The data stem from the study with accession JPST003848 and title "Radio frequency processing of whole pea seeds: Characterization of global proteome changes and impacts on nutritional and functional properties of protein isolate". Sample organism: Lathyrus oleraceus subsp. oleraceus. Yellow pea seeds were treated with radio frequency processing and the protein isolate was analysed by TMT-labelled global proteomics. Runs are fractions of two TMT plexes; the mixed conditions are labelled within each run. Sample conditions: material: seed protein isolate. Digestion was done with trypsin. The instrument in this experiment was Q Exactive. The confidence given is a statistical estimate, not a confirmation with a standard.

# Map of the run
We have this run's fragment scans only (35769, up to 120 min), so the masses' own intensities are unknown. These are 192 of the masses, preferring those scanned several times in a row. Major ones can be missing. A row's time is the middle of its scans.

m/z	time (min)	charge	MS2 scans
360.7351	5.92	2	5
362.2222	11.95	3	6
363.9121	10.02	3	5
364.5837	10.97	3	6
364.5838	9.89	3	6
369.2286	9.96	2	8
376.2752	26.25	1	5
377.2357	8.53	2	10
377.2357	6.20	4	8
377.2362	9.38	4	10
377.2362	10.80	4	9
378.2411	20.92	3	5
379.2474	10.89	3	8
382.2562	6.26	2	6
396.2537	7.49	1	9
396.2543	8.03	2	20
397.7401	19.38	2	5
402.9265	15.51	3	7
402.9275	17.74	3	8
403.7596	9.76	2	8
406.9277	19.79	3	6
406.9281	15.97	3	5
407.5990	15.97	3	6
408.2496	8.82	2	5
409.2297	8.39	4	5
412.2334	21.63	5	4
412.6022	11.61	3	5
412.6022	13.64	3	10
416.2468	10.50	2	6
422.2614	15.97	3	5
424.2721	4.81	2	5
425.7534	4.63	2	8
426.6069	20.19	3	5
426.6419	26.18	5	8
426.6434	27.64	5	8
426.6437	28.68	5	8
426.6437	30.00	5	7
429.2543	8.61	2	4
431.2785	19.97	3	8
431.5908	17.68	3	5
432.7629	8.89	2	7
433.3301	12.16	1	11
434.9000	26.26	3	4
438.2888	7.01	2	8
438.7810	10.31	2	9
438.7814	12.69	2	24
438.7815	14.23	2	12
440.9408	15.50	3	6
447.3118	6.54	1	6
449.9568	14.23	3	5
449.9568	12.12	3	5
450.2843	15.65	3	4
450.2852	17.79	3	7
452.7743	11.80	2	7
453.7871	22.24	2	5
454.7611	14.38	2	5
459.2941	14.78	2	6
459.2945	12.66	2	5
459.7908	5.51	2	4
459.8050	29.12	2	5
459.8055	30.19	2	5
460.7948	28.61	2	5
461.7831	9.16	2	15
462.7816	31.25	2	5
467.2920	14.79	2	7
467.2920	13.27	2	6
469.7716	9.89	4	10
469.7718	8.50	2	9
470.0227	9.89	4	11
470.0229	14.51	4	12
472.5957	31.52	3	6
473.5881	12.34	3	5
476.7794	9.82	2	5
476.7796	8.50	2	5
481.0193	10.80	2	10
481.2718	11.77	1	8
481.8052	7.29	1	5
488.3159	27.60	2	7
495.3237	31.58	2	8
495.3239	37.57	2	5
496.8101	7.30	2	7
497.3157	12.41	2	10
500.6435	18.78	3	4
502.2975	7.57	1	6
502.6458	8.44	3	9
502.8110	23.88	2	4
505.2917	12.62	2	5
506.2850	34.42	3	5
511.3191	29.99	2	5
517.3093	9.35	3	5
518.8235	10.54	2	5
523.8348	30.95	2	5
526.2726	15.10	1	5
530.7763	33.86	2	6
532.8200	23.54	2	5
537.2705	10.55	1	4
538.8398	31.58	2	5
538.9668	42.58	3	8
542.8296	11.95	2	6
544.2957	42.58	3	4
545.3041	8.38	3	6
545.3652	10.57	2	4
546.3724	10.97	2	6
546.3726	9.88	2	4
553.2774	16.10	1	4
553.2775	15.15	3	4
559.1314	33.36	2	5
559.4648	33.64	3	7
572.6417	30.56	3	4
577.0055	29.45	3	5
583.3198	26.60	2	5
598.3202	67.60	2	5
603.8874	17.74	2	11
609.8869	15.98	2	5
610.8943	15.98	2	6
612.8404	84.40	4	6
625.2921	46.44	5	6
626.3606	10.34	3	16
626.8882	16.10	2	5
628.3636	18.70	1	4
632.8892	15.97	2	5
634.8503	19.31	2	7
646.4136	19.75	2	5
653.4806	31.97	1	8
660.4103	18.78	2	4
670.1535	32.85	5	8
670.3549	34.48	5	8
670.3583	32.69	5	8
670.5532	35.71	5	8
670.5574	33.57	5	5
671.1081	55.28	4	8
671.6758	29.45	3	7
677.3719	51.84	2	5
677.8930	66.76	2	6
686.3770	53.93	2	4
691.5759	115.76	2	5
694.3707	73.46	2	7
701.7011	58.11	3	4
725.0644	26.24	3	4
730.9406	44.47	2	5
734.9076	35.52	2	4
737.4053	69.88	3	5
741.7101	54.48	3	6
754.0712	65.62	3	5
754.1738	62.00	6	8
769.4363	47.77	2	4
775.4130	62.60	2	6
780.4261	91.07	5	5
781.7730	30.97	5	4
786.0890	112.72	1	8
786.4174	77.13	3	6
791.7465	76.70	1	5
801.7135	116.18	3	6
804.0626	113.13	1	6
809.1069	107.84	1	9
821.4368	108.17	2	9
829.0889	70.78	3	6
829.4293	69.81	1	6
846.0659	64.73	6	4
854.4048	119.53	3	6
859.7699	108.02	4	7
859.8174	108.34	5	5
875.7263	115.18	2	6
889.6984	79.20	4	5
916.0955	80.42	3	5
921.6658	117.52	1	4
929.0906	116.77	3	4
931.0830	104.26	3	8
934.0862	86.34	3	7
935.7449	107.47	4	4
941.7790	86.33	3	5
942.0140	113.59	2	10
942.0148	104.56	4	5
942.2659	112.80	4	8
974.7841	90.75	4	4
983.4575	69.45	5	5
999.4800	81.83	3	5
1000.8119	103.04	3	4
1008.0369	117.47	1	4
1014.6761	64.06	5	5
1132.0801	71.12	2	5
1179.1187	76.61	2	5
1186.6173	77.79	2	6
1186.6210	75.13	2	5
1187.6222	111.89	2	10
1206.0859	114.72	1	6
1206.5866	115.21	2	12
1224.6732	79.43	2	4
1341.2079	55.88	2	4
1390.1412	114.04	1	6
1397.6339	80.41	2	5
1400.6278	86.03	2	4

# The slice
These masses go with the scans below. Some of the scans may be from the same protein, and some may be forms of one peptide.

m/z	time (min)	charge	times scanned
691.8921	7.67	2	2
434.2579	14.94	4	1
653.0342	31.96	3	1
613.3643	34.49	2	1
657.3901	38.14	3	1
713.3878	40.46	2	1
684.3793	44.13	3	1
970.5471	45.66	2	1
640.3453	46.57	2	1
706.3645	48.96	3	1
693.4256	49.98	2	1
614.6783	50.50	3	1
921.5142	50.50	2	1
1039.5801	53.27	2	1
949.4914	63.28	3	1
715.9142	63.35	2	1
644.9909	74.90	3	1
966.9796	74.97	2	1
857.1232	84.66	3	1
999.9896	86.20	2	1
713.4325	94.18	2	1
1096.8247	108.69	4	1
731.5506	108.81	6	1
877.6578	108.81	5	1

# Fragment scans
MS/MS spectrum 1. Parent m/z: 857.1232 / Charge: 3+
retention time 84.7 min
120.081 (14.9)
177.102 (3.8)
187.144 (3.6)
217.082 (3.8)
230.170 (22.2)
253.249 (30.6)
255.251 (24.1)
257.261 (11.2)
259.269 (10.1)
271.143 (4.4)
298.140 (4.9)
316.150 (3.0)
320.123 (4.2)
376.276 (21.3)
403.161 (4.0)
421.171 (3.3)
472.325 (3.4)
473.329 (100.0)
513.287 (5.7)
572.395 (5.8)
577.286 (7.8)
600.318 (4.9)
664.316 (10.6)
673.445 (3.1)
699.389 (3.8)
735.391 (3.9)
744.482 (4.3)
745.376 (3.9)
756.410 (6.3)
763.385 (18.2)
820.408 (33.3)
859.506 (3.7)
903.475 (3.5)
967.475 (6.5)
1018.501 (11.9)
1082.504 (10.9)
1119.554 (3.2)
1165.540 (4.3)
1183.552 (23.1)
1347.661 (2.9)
Rank 1: (tmt)-M(ox)AESVGFDTLDSLVDATVPK(tmt) (99%)
Annotation:
- 120.081: imm. F
- 217.082: internal ES
- 230.170: cleaved tag
- 298.140: internal ESV-18
- 316.150: internal ESV
- 320.123: internal GFD
- 376.276: y1
- 421.171: internal GFDT
- 473.329: y2
- 513.287: b3-64
- 572.395: y3
- 577.286: b3
- 600.318: b4-64
- 664.316: b4
- 673.445: y4
- 699.389: b5-64
- 735.391: a5
- 744.482: y5
- 745.376: b5-18
- 756.410: b6-64
- 763.385: b5
- 820.408: b6
- 859.506: y6
- 903.475: b7-64
- 967.475: b7
- 1018.501: b8-64
- 1082.504: b8
- 1119.554: b9-64
- 1165.540: b9-18
- 1183.552: b9
- 1347.661: b11-64

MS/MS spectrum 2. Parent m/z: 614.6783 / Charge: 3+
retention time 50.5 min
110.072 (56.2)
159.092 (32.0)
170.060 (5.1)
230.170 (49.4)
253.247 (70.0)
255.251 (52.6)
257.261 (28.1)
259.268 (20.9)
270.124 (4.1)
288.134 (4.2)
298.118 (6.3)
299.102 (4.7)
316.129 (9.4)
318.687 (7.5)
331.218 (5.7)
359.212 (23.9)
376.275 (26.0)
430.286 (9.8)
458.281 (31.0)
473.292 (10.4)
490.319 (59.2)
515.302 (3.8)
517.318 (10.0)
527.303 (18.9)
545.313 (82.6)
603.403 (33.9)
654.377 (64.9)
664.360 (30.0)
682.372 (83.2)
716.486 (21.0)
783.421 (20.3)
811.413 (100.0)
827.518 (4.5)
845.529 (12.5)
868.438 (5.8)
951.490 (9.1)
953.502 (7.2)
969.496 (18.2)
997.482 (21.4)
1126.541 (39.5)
Rank 1: (tmt)-EVSHEWELINK(tmt) (99%)
Annotation:
- 110.072: imm. H
- 159.092: imm. W
- 230.170: cleaved tag
- 288.134: internal EW-28
- 298.118: internal EW-18
- 316.129: internal EW
- 331.218: a1
- 359.212: b1
- 376.275: y1
- 430.286: a2
- 458.281: b2
- 473.292: y2-17
- 490.319: y2
- 517.318: a3
- 527.303: b3-18
- 545.313: b3
- 603.403: y3
- 654.377: a4
- 664.360: b4-18
- 682.372: b4
- 716.486: y4
- 783.421: a5
- 811.413: b5
- 827.518: y5-18
- 845.529: y5
- 1126.541: b7

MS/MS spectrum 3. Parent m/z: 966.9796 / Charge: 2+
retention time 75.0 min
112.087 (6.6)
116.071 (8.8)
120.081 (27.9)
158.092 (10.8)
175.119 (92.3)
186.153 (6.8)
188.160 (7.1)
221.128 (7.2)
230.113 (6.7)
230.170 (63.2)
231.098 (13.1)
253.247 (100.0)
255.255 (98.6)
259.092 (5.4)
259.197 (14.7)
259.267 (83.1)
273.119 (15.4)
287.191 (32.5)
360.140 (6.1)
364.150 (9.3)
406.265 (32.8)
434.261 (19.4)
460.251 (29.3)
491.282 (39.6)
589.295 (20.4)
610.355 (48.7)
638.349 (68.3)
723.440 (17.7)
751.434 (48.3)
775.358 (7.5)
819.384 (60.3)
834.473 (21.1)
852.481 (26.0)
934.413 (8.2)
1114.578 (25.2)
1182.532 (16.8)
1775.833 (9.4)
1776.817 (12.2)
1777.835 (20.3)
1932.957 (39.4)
Rank 1: (tmt)-GFGFITFDTEEAVDR (99%)
Annotation:
- 112.087: imm. R-17
- 120.081: imm. F
- 158.092: y1-17
- 175.119: y1
- 230.170: cleaved tag
- 231.098: internal TE
- 259.092: internal EE
- 259.197: a1
- 273.119: y2-17
- 287.191: b1
- 360.140: internal TEE
- 364.150: internal TFD
- 406.265: a2
- 434.261: b2
- 460.251: y4
- 491.282: b3
- 589.295: y5
- 610.355: a4
- 638.349: b4
- 723.440: a5
- 751.434: b5
- 819.384: y7
- 834.473: b6-18
- 852.481: b6
- 934.413: y8
- 1114.578: b8
- 1182.532: y10
- 1932.957: prec

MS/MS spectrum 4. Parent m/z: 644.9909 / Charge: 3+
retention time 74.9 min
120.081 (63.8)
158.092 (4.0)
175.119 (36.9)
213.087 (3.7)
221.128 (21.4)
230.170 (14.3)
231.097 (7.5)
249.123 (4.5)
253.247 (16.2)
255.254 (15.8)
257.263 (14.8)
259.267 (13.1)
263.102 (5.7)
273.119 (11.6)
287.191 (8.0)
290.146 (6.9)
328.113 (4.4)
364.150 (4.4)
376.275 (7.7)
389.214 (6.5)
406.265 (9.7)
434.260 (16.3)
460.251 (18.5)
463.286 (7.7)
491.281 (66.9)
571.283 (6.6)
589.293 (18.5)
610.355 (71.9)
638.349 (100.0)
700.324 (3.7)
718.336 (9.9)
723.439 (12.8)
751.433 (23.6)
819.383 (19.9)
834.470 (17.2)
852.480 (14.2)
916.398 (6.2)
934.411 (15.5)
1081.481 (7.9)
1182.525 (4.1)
The same neutral mass as scan 3, at another charge and at about the same time. The peaks in common include that scan's b5, b6, y1, y4, y5, y7, y8 and y10.
Rank 1: (tmt)-GFGFITFDTEEAVDR (99%)
Annotation:
- 120.081: imm. F
- 158.092: y1-17
- 175.119: y1
- 213.087: internal TE-18
- 221.128: internal TF-28
- 230.170: cleaved tag
- 231.097: internal TE
- 249.123: internal TF
- 263.102: internal FD
- 273.119: y2-17
- 287.191: b1
- 290.146: y2
- 364.150: internal TFD
- 389.214: y3
- 406.265: a2
- 434.260: b2
- 460.251: y4
- 463.286: a3
- 491.281: b3
- 571.283: y5-18
- 589.293: y5
- 610.355: a4
- 638.349: b4
- 700.324: y6-18
- 718.336: y6
- 723.439: a5
- 751.433: b5
- 819.383: y7
- 834.470: b6-18
- 852.480: b6
- 916.398: y8-18
- 934.411: y8
- 1081.481: y9
- 1182.525: y10

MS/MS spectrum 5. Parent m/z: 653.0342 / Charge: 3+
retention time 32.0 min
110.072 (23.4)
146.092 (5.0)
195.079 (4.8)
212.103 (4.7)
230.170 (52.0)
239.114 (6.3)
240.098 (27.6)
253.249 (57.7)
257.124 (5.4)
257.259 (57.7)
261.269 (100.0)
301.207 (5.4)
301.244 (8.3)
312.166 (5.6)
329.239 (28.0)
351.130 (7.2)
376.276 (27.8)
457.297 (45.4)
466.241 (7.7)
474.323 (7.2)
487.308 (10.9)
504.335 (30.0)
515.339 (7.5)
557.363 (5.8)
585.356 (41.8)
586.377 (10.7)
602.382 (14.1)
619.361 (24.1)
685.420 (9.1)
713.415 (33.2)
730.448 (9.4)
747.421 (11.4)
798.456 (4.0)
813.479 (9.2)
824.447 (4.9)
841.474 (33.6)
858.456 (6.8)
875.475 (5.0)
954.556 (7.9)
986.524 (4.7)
Rank 1: (tmt)-VQQQQLQQQDQK(tmt) (99%)
Annotation:
- 230.170: cleaved tag
- 257.124: internal QQ
- 301.244: a1
- 329.239: b1
- 376.276: y1
- 457.297: b2
- 487.308: y2-17
- 504.335: y2
- 557.363: a3
- 585.356: b3
- 619.361: y3
- 685.420: a4
- 713.415: b4
- 747.421: y4
- 813.479: a5
- 824.447: b5-17
- 841.474: b5
- 858.456: y5-17
- 875.475: y5
- 954.556: b6

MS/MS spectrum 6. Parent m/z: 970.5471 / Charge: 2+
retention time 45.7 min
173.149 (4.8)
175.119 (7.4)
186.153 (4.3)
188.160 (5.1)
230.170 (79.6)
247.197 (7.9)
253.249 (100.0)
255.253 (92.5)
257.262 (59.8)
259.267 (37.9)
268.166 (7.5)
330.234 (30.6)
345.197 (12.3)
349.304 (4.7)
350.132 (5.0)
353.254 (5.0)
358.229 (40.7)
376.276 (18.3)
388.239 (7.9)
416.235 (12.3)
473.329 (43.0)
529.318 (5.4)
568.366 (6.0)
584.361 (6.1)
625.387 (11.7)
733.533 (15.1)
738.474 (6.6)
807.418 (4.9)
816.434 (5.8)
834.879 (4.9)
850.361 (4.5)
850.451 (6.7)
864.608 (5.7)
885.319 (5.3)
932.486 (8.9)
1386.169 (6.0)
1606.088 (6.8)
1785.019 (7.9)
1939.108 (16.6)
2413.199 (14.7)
Rank 1: (tmt)-QPLGIAAQSQDEPK(tmt) (95%)
Annotation:
- 230.170: cleaved tag
- 268.166: internal PLG
- 330.234: a1
- 358.229: b1
- 376.276: y1
- 473.329: y2
- 568.366: b3
- 584.361: y3-18
- 625.387: b4
- 738.474: b5
- 932.486: y6

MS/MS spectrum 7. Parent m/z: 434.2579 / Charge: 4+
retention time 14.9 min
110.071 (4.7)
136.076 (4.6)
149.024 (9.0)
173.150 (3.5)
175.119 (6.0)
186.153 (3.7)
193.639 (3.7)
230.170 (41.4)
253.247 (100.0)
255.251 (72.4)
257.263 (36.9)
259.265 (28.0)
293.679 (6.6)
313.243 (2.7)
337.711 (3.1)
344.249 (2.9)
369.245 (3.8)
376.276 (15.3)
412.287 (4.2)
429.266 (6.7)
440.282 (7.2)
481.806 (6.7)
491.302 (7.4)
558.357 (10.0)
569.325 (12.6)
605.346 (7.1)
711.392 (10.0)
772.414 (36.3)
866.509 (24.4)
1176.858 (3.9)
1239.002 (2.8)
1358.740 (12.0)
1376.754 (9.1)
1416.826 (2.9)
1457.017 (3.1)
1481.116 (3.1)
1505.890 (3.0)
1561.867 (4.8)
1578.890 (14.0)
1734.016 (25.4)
Rank 1: (tmt)-RAEADK(tmt)NDK(tmt) (99%)
Annotation:
- 193.639: b1^2
- 230.170: cleaved tag
- 293.679: b3^2
- 376.276: y1
- 440.282: b2-17
- 481.806: y4^2
- 491.302: y2
- 558.357: a3
- 569.325: b3-17
- 605.346: y3
- 772.414: b5
- 1358.740: b8
- 1734.016: prec

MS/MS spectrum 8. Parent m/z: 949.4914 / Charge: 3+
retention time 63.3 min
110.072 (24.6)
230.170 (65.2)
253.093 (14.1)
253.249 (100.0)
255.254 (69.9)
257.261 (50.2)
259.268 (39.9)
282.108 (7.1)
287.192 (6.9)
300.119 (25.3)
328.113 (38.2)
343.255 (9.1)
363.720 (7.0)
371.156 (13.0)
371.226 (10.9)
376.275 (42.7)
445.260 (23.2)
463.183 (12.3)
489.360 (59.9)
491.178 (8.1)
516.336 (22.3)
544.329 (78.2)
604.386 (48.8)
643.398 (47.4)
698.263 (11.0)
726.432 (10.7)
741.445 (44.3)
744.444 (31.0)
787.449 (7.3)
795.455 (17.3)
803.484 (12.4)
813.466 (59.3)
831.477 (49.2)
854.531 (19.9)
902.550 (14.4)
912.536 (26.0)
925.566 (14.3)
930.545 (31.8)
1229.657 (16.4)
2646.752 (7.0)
Rank 1: (tmt)-GTGVVTSVPSDAPDDYMALHDLK(tmt) (99%)
Annotation:
- 110.072: imm. H
- 230.170: cleaved tag
- 253.093: internal HD
- 282.108: internal PSD-18
- 287.192: b1
- 300.119: internal PSD
- 328.113: internal PDD
- 371.156: internal PSDA
- 371.226: y4^2
- 376.275: y1
- 445.260: b3
- 489.360: y2
- 491.178: internal PDDY
- 516.336: a4
- 544.329: b4
- 604.386: y3
- 643.398: b5
- 726.432: b6-18
- 741.445: y4
- 744.444: b6
- 803.484: a7
- 813.466: b7-18
- 831.477: b7
- 854.531: y5
- 902.550: a8
- 912.536: b8-18
- 925.566: y6
- 930.545: b8
- 1229.657: b11

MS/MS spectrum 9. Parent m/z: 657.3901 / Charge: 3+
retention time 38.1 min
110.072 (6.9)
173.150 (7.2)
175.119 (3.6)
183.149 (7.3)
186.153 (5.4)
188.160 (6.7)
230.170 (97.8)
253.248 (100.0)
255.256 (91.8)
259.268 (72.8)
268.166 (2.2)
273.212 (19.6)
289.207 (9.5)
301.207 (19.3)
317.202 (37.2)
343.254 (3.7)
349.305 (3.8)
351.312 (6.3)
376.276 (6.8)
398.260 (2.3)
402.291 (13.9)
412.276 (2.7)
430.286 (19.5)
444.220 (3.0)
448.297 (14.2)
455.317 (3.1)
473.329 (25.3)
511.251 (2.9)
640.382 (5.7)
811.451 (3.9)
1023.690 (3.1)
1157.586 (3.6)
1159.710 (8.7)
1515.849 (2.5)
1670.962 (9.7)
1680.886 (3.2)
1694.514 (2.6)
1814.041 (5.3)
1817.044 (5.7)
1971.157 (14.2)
Rank 1: (tmt)-APLGQDAEEK(tmt)PK(tmt) (90%)
Annotation:
- 230.170: cleaved tag
- 273.212: a1
- 301.207: b1
- 376.276: y1
- 398.260: b2
- 455.317: y2-18
- 473.329: y2
- 811.451: b6
- 1159.710: y6

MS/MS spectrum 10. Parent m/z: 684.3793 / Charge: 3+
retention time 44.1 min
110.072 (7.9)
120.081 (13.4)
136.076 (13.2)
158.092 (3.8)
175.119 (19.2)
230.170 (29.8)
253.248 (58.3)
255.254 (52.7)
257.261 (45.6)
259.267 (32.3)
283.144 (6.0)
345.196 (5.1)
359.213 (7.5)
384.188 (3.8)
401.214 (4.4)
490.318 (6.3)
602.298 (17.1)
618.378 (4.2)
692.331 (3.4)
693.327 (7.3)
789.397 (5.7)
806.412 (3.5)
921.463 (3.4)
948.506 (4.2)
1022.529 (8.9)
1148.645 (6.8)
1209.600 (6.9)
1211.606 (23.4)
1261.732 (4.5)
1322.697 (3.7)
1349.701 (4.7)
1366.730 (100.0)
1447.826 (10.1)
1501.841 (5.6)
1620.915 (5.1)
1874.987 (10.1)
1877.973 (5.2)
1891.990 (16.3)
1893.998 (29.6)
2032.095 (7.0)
Rank 1: (tmt)-EQDVSLGANK(tmt)FPER at M+3 (40%) / (tmt)-EQDVSLGAN(deam)K(tmt)FPER at M+2 (25%)
A deamidated peptide is hard to tell from a heavier isotope of the unmodified one.
Annotation (top candidate):
- 120.081: imm. F
- 158.092: y1-17
- 175.119: y1
- 230.170: cleaved tag
- 359.213: b1
- 384.188: y3-17
- 401.214: y3
- 602.298: b3

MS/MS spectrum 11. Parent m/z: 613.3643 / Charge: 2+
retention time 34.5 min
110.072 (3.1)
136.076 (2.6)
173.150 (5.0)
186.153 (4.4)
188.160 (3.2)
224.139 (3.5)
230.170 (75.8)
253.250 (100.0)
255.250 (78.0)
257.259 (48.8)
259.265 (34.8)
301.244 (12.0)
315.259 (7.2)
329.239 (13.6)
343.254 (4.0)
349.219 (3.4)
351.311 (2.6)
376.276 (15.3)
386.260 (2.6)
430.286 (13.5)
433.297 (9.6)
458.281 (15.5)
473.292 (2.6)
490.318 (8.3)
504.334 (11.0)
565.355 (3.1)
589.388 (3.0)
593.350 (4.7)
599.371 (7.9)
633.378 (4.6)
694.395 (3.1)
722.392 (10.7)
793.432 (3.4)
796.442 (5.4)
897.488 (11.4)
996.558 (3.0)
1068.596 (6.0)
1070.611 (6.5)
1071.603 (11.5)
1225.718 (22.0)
Rank 1: (tmt)-VTYEAGK(tmt) (99%)
Annotation:
- 136.076: imm. Y
- 230.170: cleaved tag
- 301.244: a1
- 329.239: b1
- 376.276: y1
- 430.286: b2
- 433.297: y2
- 504.334: y3
- 565.355: a3
- 593.350: b3
- 633.378: y4
- 694.395: a4
- 722.392: b4
- 793.432: b5
- 796.442: y5
- 897.488: y6
- 1225.718: prec

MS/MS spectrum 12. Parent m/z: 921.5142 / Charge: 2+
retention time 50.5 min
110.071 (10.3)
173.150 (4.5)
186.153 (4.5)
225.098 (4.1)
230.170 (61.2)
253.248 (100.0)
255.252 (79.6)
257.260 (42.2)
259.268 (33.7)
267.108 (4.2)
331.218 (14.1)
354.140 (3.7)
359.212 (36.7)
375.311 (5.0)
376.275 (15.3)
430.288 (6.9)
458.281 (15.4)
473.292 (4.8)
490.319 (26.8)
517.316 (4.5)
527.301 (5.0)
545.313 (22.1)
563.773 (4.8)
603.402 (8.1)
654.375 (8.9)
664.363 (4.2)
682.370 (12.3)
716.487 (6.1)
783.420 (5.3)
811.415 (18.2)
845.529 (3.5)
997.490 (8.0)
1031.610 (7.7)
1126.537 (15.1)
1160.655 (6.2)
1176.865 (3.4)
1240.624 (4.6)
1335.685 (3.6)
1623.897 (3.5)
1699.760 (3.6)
The same neutral mass as scan 2, in a different charge state and at about the same time. The peaks in common include that scan's b4, b5, b7, y1, y2, y3, y4 and y5.
Rank 1: (tmt)-EVSHEWELINK(tmt) (99%)
Annotation:
- 110.071: imm. H
- 225.098: internal SH
- 230.170: cleaved tag
- 267.108: internal HE
- 331.218: a1
- 354.140: internal SHE
- 359.212: b1
- 376.275: y1
- 430.288: a2
- 458.281: b2
- 473.292: y2-17
- 490.319: y2
- 517.316: a3
- 527.301: b3-18
- 545.313: b3
- 563.773: b7^2
- 603.402: y3
- 654.375: a4
- 664.363: b4-18
- 682.370: b4
- 716.487: y4
- 783.420: a5
- 811.415: b5
- 845.529: y5
- 997.490: b6
- 1031.610: y6
- 1126.537: b7
- 1160.655: y7

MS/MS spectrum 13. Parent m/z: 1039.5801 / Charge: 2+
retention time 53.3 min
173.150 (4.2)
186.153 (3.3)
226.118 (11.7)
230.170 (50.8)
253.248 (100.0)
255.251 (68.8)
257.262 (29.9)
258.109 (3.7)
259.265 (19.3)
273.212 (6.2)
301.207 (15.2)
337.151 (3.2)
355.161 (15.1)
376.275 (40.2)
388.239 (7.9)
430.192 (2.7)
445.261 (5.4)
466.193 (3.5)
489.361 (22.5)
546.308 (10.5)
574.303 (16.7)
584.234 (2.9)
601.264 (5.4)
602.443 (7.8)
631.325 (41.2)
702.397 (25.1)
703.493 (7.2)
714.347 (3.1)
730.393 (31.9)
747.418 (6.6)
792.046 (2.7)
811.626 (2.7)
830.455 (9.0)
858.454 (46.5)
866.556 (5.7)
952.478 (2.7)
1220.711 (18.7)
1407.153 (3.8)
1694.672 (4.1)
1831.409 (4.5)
Rank 1: (tmt)-ASGEGVQPQEYTIIK(tmt) (99%)
Annotation:
- 226.118: internal QP
- 230.170: cleaved tag
- 258.109: internal QE
- 273.212: a1
- 301.207: b1
- 337.151: internal PQE-18
- 355.161: internal PQE
- 376.275: y1
- 388.239: b2
- 445.261: b3
- 489.361: y2
- 546.308: a4
- 574.303: b4
- 602.443: y3
- 631.325: b5
- 702.397: a6
- 703.493: y4
- 730.393: b6
- 830.455: a7
- 858.454: b7
- 866.556: y5
- 1220.711: y8

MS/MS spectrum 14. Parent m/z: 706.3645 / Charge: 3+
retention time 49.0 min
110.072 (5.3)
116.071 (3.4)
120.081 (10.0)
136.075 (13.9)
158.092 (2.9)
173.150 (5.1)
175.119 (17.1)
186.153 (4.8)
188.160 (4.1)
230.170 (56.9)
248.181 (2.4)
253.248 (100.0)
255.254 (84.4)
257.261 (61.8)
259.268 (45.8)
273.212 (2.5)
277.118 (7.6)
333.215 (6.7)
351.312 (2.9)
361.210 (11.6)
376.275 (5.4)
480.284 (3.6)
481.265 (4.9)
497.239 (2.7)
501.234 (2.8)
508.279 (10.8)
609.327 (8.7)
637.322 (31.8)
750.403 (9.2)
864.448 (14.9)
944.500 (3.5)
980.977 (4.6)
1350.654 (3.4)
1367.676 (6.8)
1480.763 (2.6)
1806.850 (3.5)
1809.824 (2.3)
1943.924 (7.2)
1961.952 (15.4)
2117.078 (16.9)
Rank 1: (tmt)-MFEINYENEK(tmt)GER (99%)
Annotation:
- 120.081: imm. F
- 136.075: imm. Y
- 158.092: y1-17
- 175.119: y1
- 230.170: cleaved tag
- 333.215: a1
- 361.210: b1
- 480.284: a2
- 481.265: y6^2
- 508.279: b2
- 609.327: a3
- 637.322: b3
- 750.403: b4
- 864.448: b5
- 944.500: y6-17
- 1350.654: y9-17
- 1367.676: y9
- 1480.763: y10
- 2117.078: prec

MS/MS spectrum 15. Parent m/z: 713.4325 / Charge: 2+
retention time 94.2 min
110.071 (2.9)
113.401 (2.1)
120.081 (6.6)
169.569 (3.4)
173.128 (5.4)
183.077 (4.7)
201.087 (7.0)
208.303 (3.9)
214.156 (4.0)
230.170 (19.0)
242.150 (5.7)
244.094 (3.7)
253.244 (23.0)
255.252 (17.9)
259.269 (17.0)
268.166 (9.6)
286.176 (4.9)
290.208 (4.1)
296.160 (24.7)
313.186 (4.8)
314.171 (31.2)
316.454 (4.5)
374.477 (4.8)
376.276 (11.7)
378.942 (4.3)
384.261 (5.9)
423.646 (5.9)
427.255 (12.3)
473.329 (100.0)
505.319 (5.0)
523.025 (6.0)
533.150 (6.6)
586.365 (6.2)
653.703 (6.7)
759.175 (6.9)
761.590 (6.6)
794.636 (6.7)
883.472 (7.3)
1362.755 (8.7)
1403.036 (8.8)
Rank 1: (ac)-ASLLQAIVDPK(tmt) (98%)
Annotation:
- 183.077: b2-18
- 201.087: b2
- 214.156: internal LQ-28
- 230.170: cleaved tag
- 242.150: internal LQ
- 286.176: a3
- 296.160: b3-18
- 313.186: internal LQA
- 314.171: b3
- 376.276: y1
- 427.255: b4
- 473.329: y2

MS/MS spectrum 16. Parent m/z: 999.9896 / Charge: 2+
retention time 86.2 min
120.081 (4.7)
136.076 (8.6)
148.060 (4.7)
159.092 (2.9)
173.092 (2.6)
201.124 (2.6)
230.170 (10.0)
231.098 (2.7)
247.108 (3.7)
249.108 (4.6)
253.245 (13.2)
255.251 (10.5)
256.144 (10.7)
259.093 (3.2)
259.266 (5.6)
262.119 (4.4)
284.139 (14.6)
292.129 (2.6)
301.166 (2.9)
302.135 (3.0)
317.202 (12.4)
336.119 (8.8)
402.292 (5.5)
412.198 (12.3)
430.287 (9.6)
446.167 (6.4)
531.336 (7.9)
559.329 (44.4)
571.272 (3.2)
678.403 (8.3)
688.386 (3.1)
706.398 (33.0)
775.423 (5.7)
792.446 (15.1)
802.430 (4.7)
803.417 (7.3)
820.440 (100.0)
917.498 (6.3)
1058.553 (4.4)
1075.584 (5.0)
Rank 1: (tmt)-SIEFNPWQYGDLATE (99%)
Annotation:
- 120.081: imm. F
- 136.076: imm. Y
- 148.060: y1
- 159.092: imm. W
- 173.092: internal AT
- 230.170: cleaved tag
- 231.098: y2-18
- 249.108: y2
- 256.144: internal PW-28
- 262.119: internal FN
- 284.139: internal PW
- 292.129: internal QY
- 302.135: y3-18
- 317.202: b1
- 336.119: internal YGD
- 402.292: a2
- 412.198: internal PWQ
- 430.287: b2
- 531.336: a3
- 559.329: b3
- 678.403: a4
- 688.386: b4-18
- 706.398: b4
- 792.446: a5
- 802.430: b5-18
- 803.417: b5-17
- 820.440: b5
- 917.498: b6

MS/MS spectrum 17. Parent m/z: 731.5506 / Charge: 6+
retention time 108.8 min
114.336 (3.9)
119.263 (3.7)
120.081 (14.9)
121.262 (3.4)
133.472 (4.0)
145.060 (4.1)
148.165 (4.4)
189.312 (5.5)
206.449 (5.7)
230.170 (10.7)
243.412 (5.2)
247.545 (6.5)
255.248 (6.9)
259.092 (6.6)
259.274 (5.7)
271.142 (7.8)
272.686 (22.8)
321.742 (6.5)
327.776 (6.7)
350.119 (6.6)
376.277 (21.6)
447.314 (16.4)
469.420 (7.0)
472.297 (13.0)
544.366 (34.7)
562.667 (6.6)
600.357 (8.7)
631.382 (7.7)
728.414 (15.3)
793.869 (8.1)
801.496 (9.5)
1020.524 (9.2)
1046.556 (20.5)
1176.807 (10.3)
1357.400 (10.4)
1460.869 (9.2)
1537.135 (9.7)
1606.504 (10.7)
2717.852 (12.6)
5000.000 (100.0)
Rank 1: (tmt)-EIQQFGNPPVFPEEVVEELESVAIVESVGDESGAPAK(tmt) (60%)
Annotation:
- 120.081: imm. F
- 230.170: cleaved tag
- 272.686: y3^2
- 376.277: y1
- 447.314: y2
- 472.297: b2
- 544.366: y3
- 600.357: b3
- 728.414: b4
- 1046.556: b7

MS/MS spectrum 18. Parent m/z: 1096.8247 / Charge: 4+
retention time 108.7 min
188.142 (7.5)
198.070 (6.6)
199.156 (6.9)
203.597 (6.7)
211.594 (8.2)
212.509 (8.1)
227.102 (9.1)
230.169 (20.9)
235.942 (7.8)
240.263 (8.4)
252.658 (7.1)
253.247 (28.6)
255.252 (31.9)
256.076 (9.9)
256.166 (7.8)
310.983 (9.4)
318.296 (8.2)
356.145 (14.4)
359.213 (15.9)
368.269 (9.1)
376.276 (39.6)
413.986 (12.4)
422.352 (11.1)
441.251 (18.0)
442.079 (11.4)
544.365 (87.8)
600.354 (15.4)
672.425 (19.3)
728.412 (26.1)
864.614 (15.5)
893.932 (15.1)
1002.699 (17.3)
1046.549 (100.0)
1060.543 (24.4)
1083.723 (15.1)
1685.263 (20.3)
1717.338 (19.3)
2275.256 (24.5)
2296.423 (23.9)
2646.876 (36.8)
Rank 1: (tmt)-EIQQFGNPPVFPEEVVEELESVAIVESVGDESGAPAK(tmt) (60%)
Annotation:
- 227.102: internal PE
- 230.169: cleaved tag
- 356.145: internal PEE
- 359.213: b1
- 376.276: y1
- 441.251: internal PPVF
- 544.365: y3
- 600.354: b3
- 672.425: y5
- 728.412: b4
- 1046.549: b7
- 1060.543: y9

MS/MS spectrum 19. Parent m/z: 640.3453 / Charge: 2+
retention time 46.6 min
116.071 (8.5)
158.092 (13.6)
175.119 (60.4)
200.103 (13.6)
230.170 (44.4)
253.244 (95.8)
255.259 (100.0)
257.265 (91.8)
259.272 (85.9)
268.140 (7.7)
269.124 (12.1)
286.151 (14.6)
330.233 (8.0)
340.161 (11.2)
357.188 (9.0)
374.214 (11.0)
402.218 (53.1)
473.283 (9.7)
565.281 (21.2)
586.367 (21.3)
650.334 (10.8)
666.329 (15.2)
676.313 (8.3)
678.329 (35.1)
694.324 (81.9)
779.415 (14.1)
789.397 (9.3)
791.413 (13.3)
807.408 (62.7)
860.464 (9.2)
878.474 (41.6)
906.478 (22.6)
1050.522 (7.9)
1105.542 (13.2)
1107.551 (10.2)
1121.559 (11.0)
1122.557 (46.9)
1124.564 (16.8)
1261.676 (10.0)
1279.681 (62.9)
Rank 1: (tmt)-GDFELVSQR (75%)
Annotation:
- 158.092: y1-17
- 175.119: y1
- 230.170: cleaved tag
- 286.151: y2-17
- 402.218: b2
- 650.334: a4
- 678.329: b4
- 791.413: b5
- 860.464: y7-18
- 878.474: y7
- 1279.681: prec

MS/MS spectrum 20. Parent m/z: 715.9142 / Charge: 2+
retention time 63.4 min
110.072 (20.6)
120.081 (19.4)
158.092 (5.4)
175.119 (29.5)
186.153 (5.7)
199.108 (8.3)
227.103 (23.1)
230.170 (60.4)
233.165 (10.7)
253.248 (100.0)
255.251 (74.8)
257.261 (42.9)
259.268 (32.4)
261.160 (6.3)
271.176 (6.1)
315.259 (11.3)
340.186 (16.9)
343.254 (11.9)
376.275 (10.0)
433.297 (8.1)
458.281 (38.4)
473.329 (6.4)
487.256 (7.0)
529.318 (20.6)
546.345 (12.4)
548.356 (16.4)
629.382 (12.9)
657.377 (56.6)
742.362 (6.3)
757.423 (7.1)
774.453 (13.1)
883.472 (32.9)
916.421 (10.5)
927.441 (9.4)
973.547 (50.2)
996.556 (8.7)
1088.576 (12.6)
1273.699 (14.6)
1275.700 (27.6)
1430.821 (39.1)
Rank 1: (tmt)-LDAQPELFIR (99%)
Annotation:
- 120.081: imm. F
- 158.092: y1-17
- 175.119: y1
- 230.170: cleaved tag
- 271.176: y2-17
- 315.259: a1
- 340.186: internal PEL
- 343.254: b1
- 458.281: b2
- 487.256: internal PELF
- 529.318: b3
- 548.356: y4
- 629.382: a4
- 657.377: b4
- 757.423: y6-17
- 774.453: y6
- 883.472: b6
- 973.547: y8
- 996.556: b7
- 1088.576: y9
- 1430.821: prec

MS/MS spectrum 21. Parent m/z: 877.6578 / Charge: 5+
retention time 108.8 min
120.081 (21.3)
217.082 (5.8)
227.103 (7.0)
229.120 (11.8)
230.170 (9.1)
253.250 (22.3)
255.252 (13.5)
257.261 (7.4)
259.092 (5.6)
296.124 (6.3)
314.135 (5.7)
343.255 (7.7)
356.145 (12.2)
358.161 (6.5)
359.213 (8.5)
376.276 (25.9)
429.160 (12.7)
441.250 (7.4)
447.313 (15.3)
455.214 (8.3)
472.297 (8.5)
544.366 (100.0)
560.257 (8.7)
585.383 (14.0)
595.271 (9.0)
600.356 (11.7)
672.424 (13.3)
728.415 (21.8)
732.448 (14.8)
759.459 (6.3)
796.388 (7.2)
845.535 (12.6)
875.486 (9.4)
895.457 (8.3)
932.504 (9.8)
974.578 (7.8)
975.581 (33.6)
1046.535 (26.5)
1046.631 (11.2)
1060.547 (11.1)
Rank 1: (tmt)-EIQQFGNPPVFPEEVVEELESVAIVESVGDESGAPAK(tmt) (90%)
Annotation:
- 120.081: imm. F
- 217.082: internal ES
- 227.103: internal PE
- 229.120: internal EV
- 230.170: cleaved tag
- 259.092: internal EE
- 356.145: internal PEE
- 358.161: internal EEV
- 359.213: b1
- 376.276: y1
- 441.250: internal PPVF
- 447.313: y2
- 455.214: internal PEEV
- 472.297: b2
- 544.366: y3
- 600.356: b3
- 672.424: y5
- 728.415: b4
- 759.459: y6
- 875.486: b5
- 932.504: b6
- 1060.547: y9
Probably co-isolated: (tmt)-IIEFLEAFPSEDL [z=2] - y5 560.257, b3 585.383, b4 732.448, b5 845.535, b6 974.578

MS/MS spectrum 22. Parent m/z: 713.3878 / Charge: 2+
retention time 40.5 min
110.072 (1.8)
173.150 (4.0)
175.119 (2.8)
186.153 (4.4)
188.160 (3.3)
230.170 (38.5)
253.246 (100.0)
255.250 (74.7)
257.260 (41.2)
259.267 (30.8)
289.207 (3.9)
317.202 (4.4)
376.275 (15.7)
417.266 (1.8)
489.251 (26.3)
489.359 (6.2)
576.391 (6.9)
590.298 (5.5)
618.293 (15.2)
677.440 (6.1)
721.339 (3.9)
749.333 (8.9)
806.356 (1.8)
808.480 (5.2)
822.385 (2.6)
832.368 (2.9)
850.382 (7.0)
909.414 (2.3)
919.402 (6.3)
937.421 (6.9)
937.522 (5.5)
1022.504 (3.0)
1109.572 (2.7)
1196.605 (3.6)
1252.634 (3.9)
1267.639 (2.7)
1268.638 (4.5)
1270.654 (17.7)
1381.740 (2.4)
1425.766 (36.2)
Rank 1: (tmt)-SGDEMTSLK(tmt) (99%)
Annotation:
- 230.170: cleaved tag
- 289.207: a1
- 317.202: b1
- 376.275: y1
- 489.251: b3
- 489.359: y2
- 576.391: y3
- 590.298: a4
- 618.293: b4
- 677.440: y4
- 721.339: a5
- 749.333: b5
- 808.480: y5
- 822.385: a6
- 832.368: b6-18
- 850.382: b6
- 909.414: a7
- 919.402: b7-18
- 937.421: b7
- 937.522: y6
- 1109.572: y8
- 1425.766: prec

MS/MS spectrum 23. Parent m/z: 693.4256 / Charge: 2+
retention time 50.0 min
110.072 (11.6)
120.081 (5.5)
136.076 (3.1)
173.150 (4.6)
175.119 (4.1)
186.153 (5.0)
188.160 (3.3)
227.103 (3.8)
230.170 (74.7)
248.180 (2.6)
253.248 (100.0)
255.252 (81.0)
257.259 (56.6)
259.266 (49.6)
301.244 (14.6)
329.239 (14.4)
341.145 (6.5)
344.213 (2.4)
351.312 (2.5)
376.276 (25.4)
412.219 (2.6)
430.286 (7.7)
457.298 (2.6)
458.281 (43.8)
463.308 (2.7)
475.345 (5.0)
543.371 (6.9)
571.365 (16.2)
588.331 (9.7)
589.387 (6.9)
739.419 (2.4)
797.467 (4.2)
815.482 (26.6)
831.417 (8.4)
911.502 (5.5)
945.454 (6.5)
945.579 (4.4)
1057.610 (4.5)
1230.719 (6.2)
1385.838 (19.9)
Rank 1: (tmt)-VELPENVK(tmt) (99%)
Annotation:
- 230.170: cleaved tag
- 301.244: a1
- 329.239: b1
- 341.145: internal PEN
- 376.276: y1
- 430.286: a2
- 458.281: b2
- 475.345: y2
- 543.371: a3
- 571.365: b3
- 589.387: y3
- 797.467: b5
- 815.482: y5
- 911.502: b6
- 1057.610: y7
- 1385.838: prec

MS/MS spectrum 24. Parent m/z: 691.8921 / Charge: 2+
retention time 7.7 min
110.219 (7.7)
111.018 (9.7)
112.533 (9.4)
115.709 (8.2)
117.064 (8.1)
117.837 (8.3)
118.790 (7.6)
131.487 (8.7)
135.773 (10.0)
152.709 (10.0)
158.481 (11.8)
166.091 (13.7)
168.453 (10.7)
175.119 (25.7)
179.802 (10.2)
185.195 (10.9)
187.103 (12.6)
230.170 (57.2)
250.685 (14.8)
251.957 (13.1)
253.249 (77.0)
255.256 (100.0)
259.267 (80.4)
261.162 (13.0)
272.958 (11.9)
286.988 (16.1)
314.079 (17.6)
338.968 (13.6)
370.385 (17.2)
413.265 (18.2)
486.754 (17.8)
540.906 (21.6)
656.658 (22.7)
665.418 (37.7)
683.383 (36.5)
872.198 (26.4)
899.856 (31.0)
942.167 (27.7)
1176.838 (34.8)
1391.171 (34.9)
Rank 1: unassigned

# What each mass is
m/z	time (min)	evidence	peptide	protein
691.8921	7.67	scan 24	unknown	-
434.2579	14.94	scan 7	(tmt)-RAEADK(tmt)NDK(tmt)	Heat shock protein 83 (A0A9D4Y1D3)
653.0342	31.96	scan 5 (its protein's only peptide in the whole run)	(tmt)-VQQQQLQQQDQK(tmt)	PB1 domain-containing protein (A0A9D5A842) (rests on one peptide)
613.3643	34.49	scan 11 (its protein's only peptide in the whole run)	(tmt)-VTYEAGK(tmt)	REF/SRPP-like protein (A0A9D4WT07) (rests on one peptide)
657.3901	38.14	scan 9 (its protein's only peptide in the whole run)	(tmt)-APLGQDAEEK(tmt)PK(tmt)	NADH-cytochrome b5 reductase (A0A9D4XCF2) (rests on one peptide)
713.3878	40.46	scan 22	(tmt)-SGDEMTSLK(tmt)	Heat shock protein 83 (A0A9D4Y1D3)
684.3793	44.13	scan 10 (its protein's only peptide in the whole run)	(tmt)-EQDVSLGANK(tmt)FPER at M+3 (only a guess)	TRG-31, if the peptide is right (rests on one peptide)
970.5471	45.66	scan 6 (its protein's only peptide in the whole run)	(tmt)-QPLGIAAQSQDEPK(tmt)	TRG-31 (rests on one peptide)
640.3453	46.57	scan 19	(tmt)-GDFELVSQR (uncertain)	-
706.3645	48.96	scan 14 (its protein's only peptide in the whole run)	(tmt)-MFEINYENEK(tmt)GER	proline--tRNA ligase (A0A9D4XU55) (rests on one peptide)
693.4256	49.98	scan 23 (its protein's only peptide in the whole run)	(tmt)-VELPENVK(tmt)	Elongation factor Tu (A0A9D4XX16) (rests on one peptide)
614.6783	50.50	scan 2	(tmt)-EVSHEWELINK(tmt)	Heat shock protein 83 (A0A9D4Y1D3)
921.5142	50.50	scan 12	(tmt)-EVSHEWELINK(tmt)	Heat shock protein 83 (A0A9D4Y1D3)
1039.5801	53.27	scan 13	(tmt)-ASGEGVQPQEYTIIK(tmt)	leucine--tRNA ligase (A0A9D5AIW8)
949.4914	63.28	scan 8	(tmt)-GTGVVTSVPSDAPDDYMALHDLK(tmt)	leucine--tRNA ligase (A0A9D5AIW8)
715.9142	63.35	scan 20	(tmt)-LDAQPELFIR	Heat shock protein 83 (A0A9D4Y1D3)
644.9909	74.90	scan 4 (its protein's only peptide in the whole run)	(tmt)-GFGFITFDTEEAVDR	RRM domain-containing protein (A0A9D4WCF7) (rests on one peptide)
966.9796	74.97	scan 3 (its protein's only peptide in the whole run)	(tmt)-GFGFITFDTEEAVDR	RRM domain-containing protein (A0A9D4WCF7) (rests on one peptide)
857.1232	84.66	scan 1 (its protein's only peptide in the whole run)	(tmt)-M(ox)AESVGFDTLDSLVDATVPK(tmt)	GDCSP (rests on one peptide)
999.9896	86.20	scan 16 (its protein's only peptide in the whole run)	(tmt)-SIEFNPWQYGDLATE	Oxysterol-binding protein- protein 3C (A0A9D4VV22) (rests on one peptide)
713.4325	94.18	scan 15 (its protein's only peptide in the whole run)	(ac)-ASLLQAIVDPK(tmt)	Cytochrome b-c1 complex subunit 7 (A0A9D4W0N2) (rests on one peptide)
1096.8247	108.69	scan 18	(tmt)-EIQQFGNPPVFPEEVVEELESVAIVESVGDESGAPAK(tmt) (uncertain)	leucine--tRNA ligase (A0A9D5AIW8), if the peptide is right
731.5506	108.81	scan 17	(tmt)-EIQQFGNPPVFPEEVVEELESVAIVESVGDESGAPAK(tmt) (uncertain)	leucine--tRNA ligase (A0A9D5AIW8), if the peptide is right
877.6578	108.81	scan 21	(tmt)-EIQQFGNPPVFPEEVVEELESVAIVESVGDESGAPAK(tmt)	leucine--tRNA ligase (A0A9D5AIW8)

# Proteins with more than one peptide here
- Scans 2, 7, 12, 20 and 22: 4 peptides of Heat shock protein 83 (KIW84_033455, A0A9D4Y1D3). These scans cover residues 57-66, 252-262, 440-448 and 620-628 of its 698 residues.
- Scans 8, 13 and 21: 3 peptides of leucine--tRNA ligase (KIW84_054755, A0A9D5AIW8). These scans cover residues 138-174, 289-303 and 420-442 of its 1121 residues. Scans 17 and 18 may belong here too.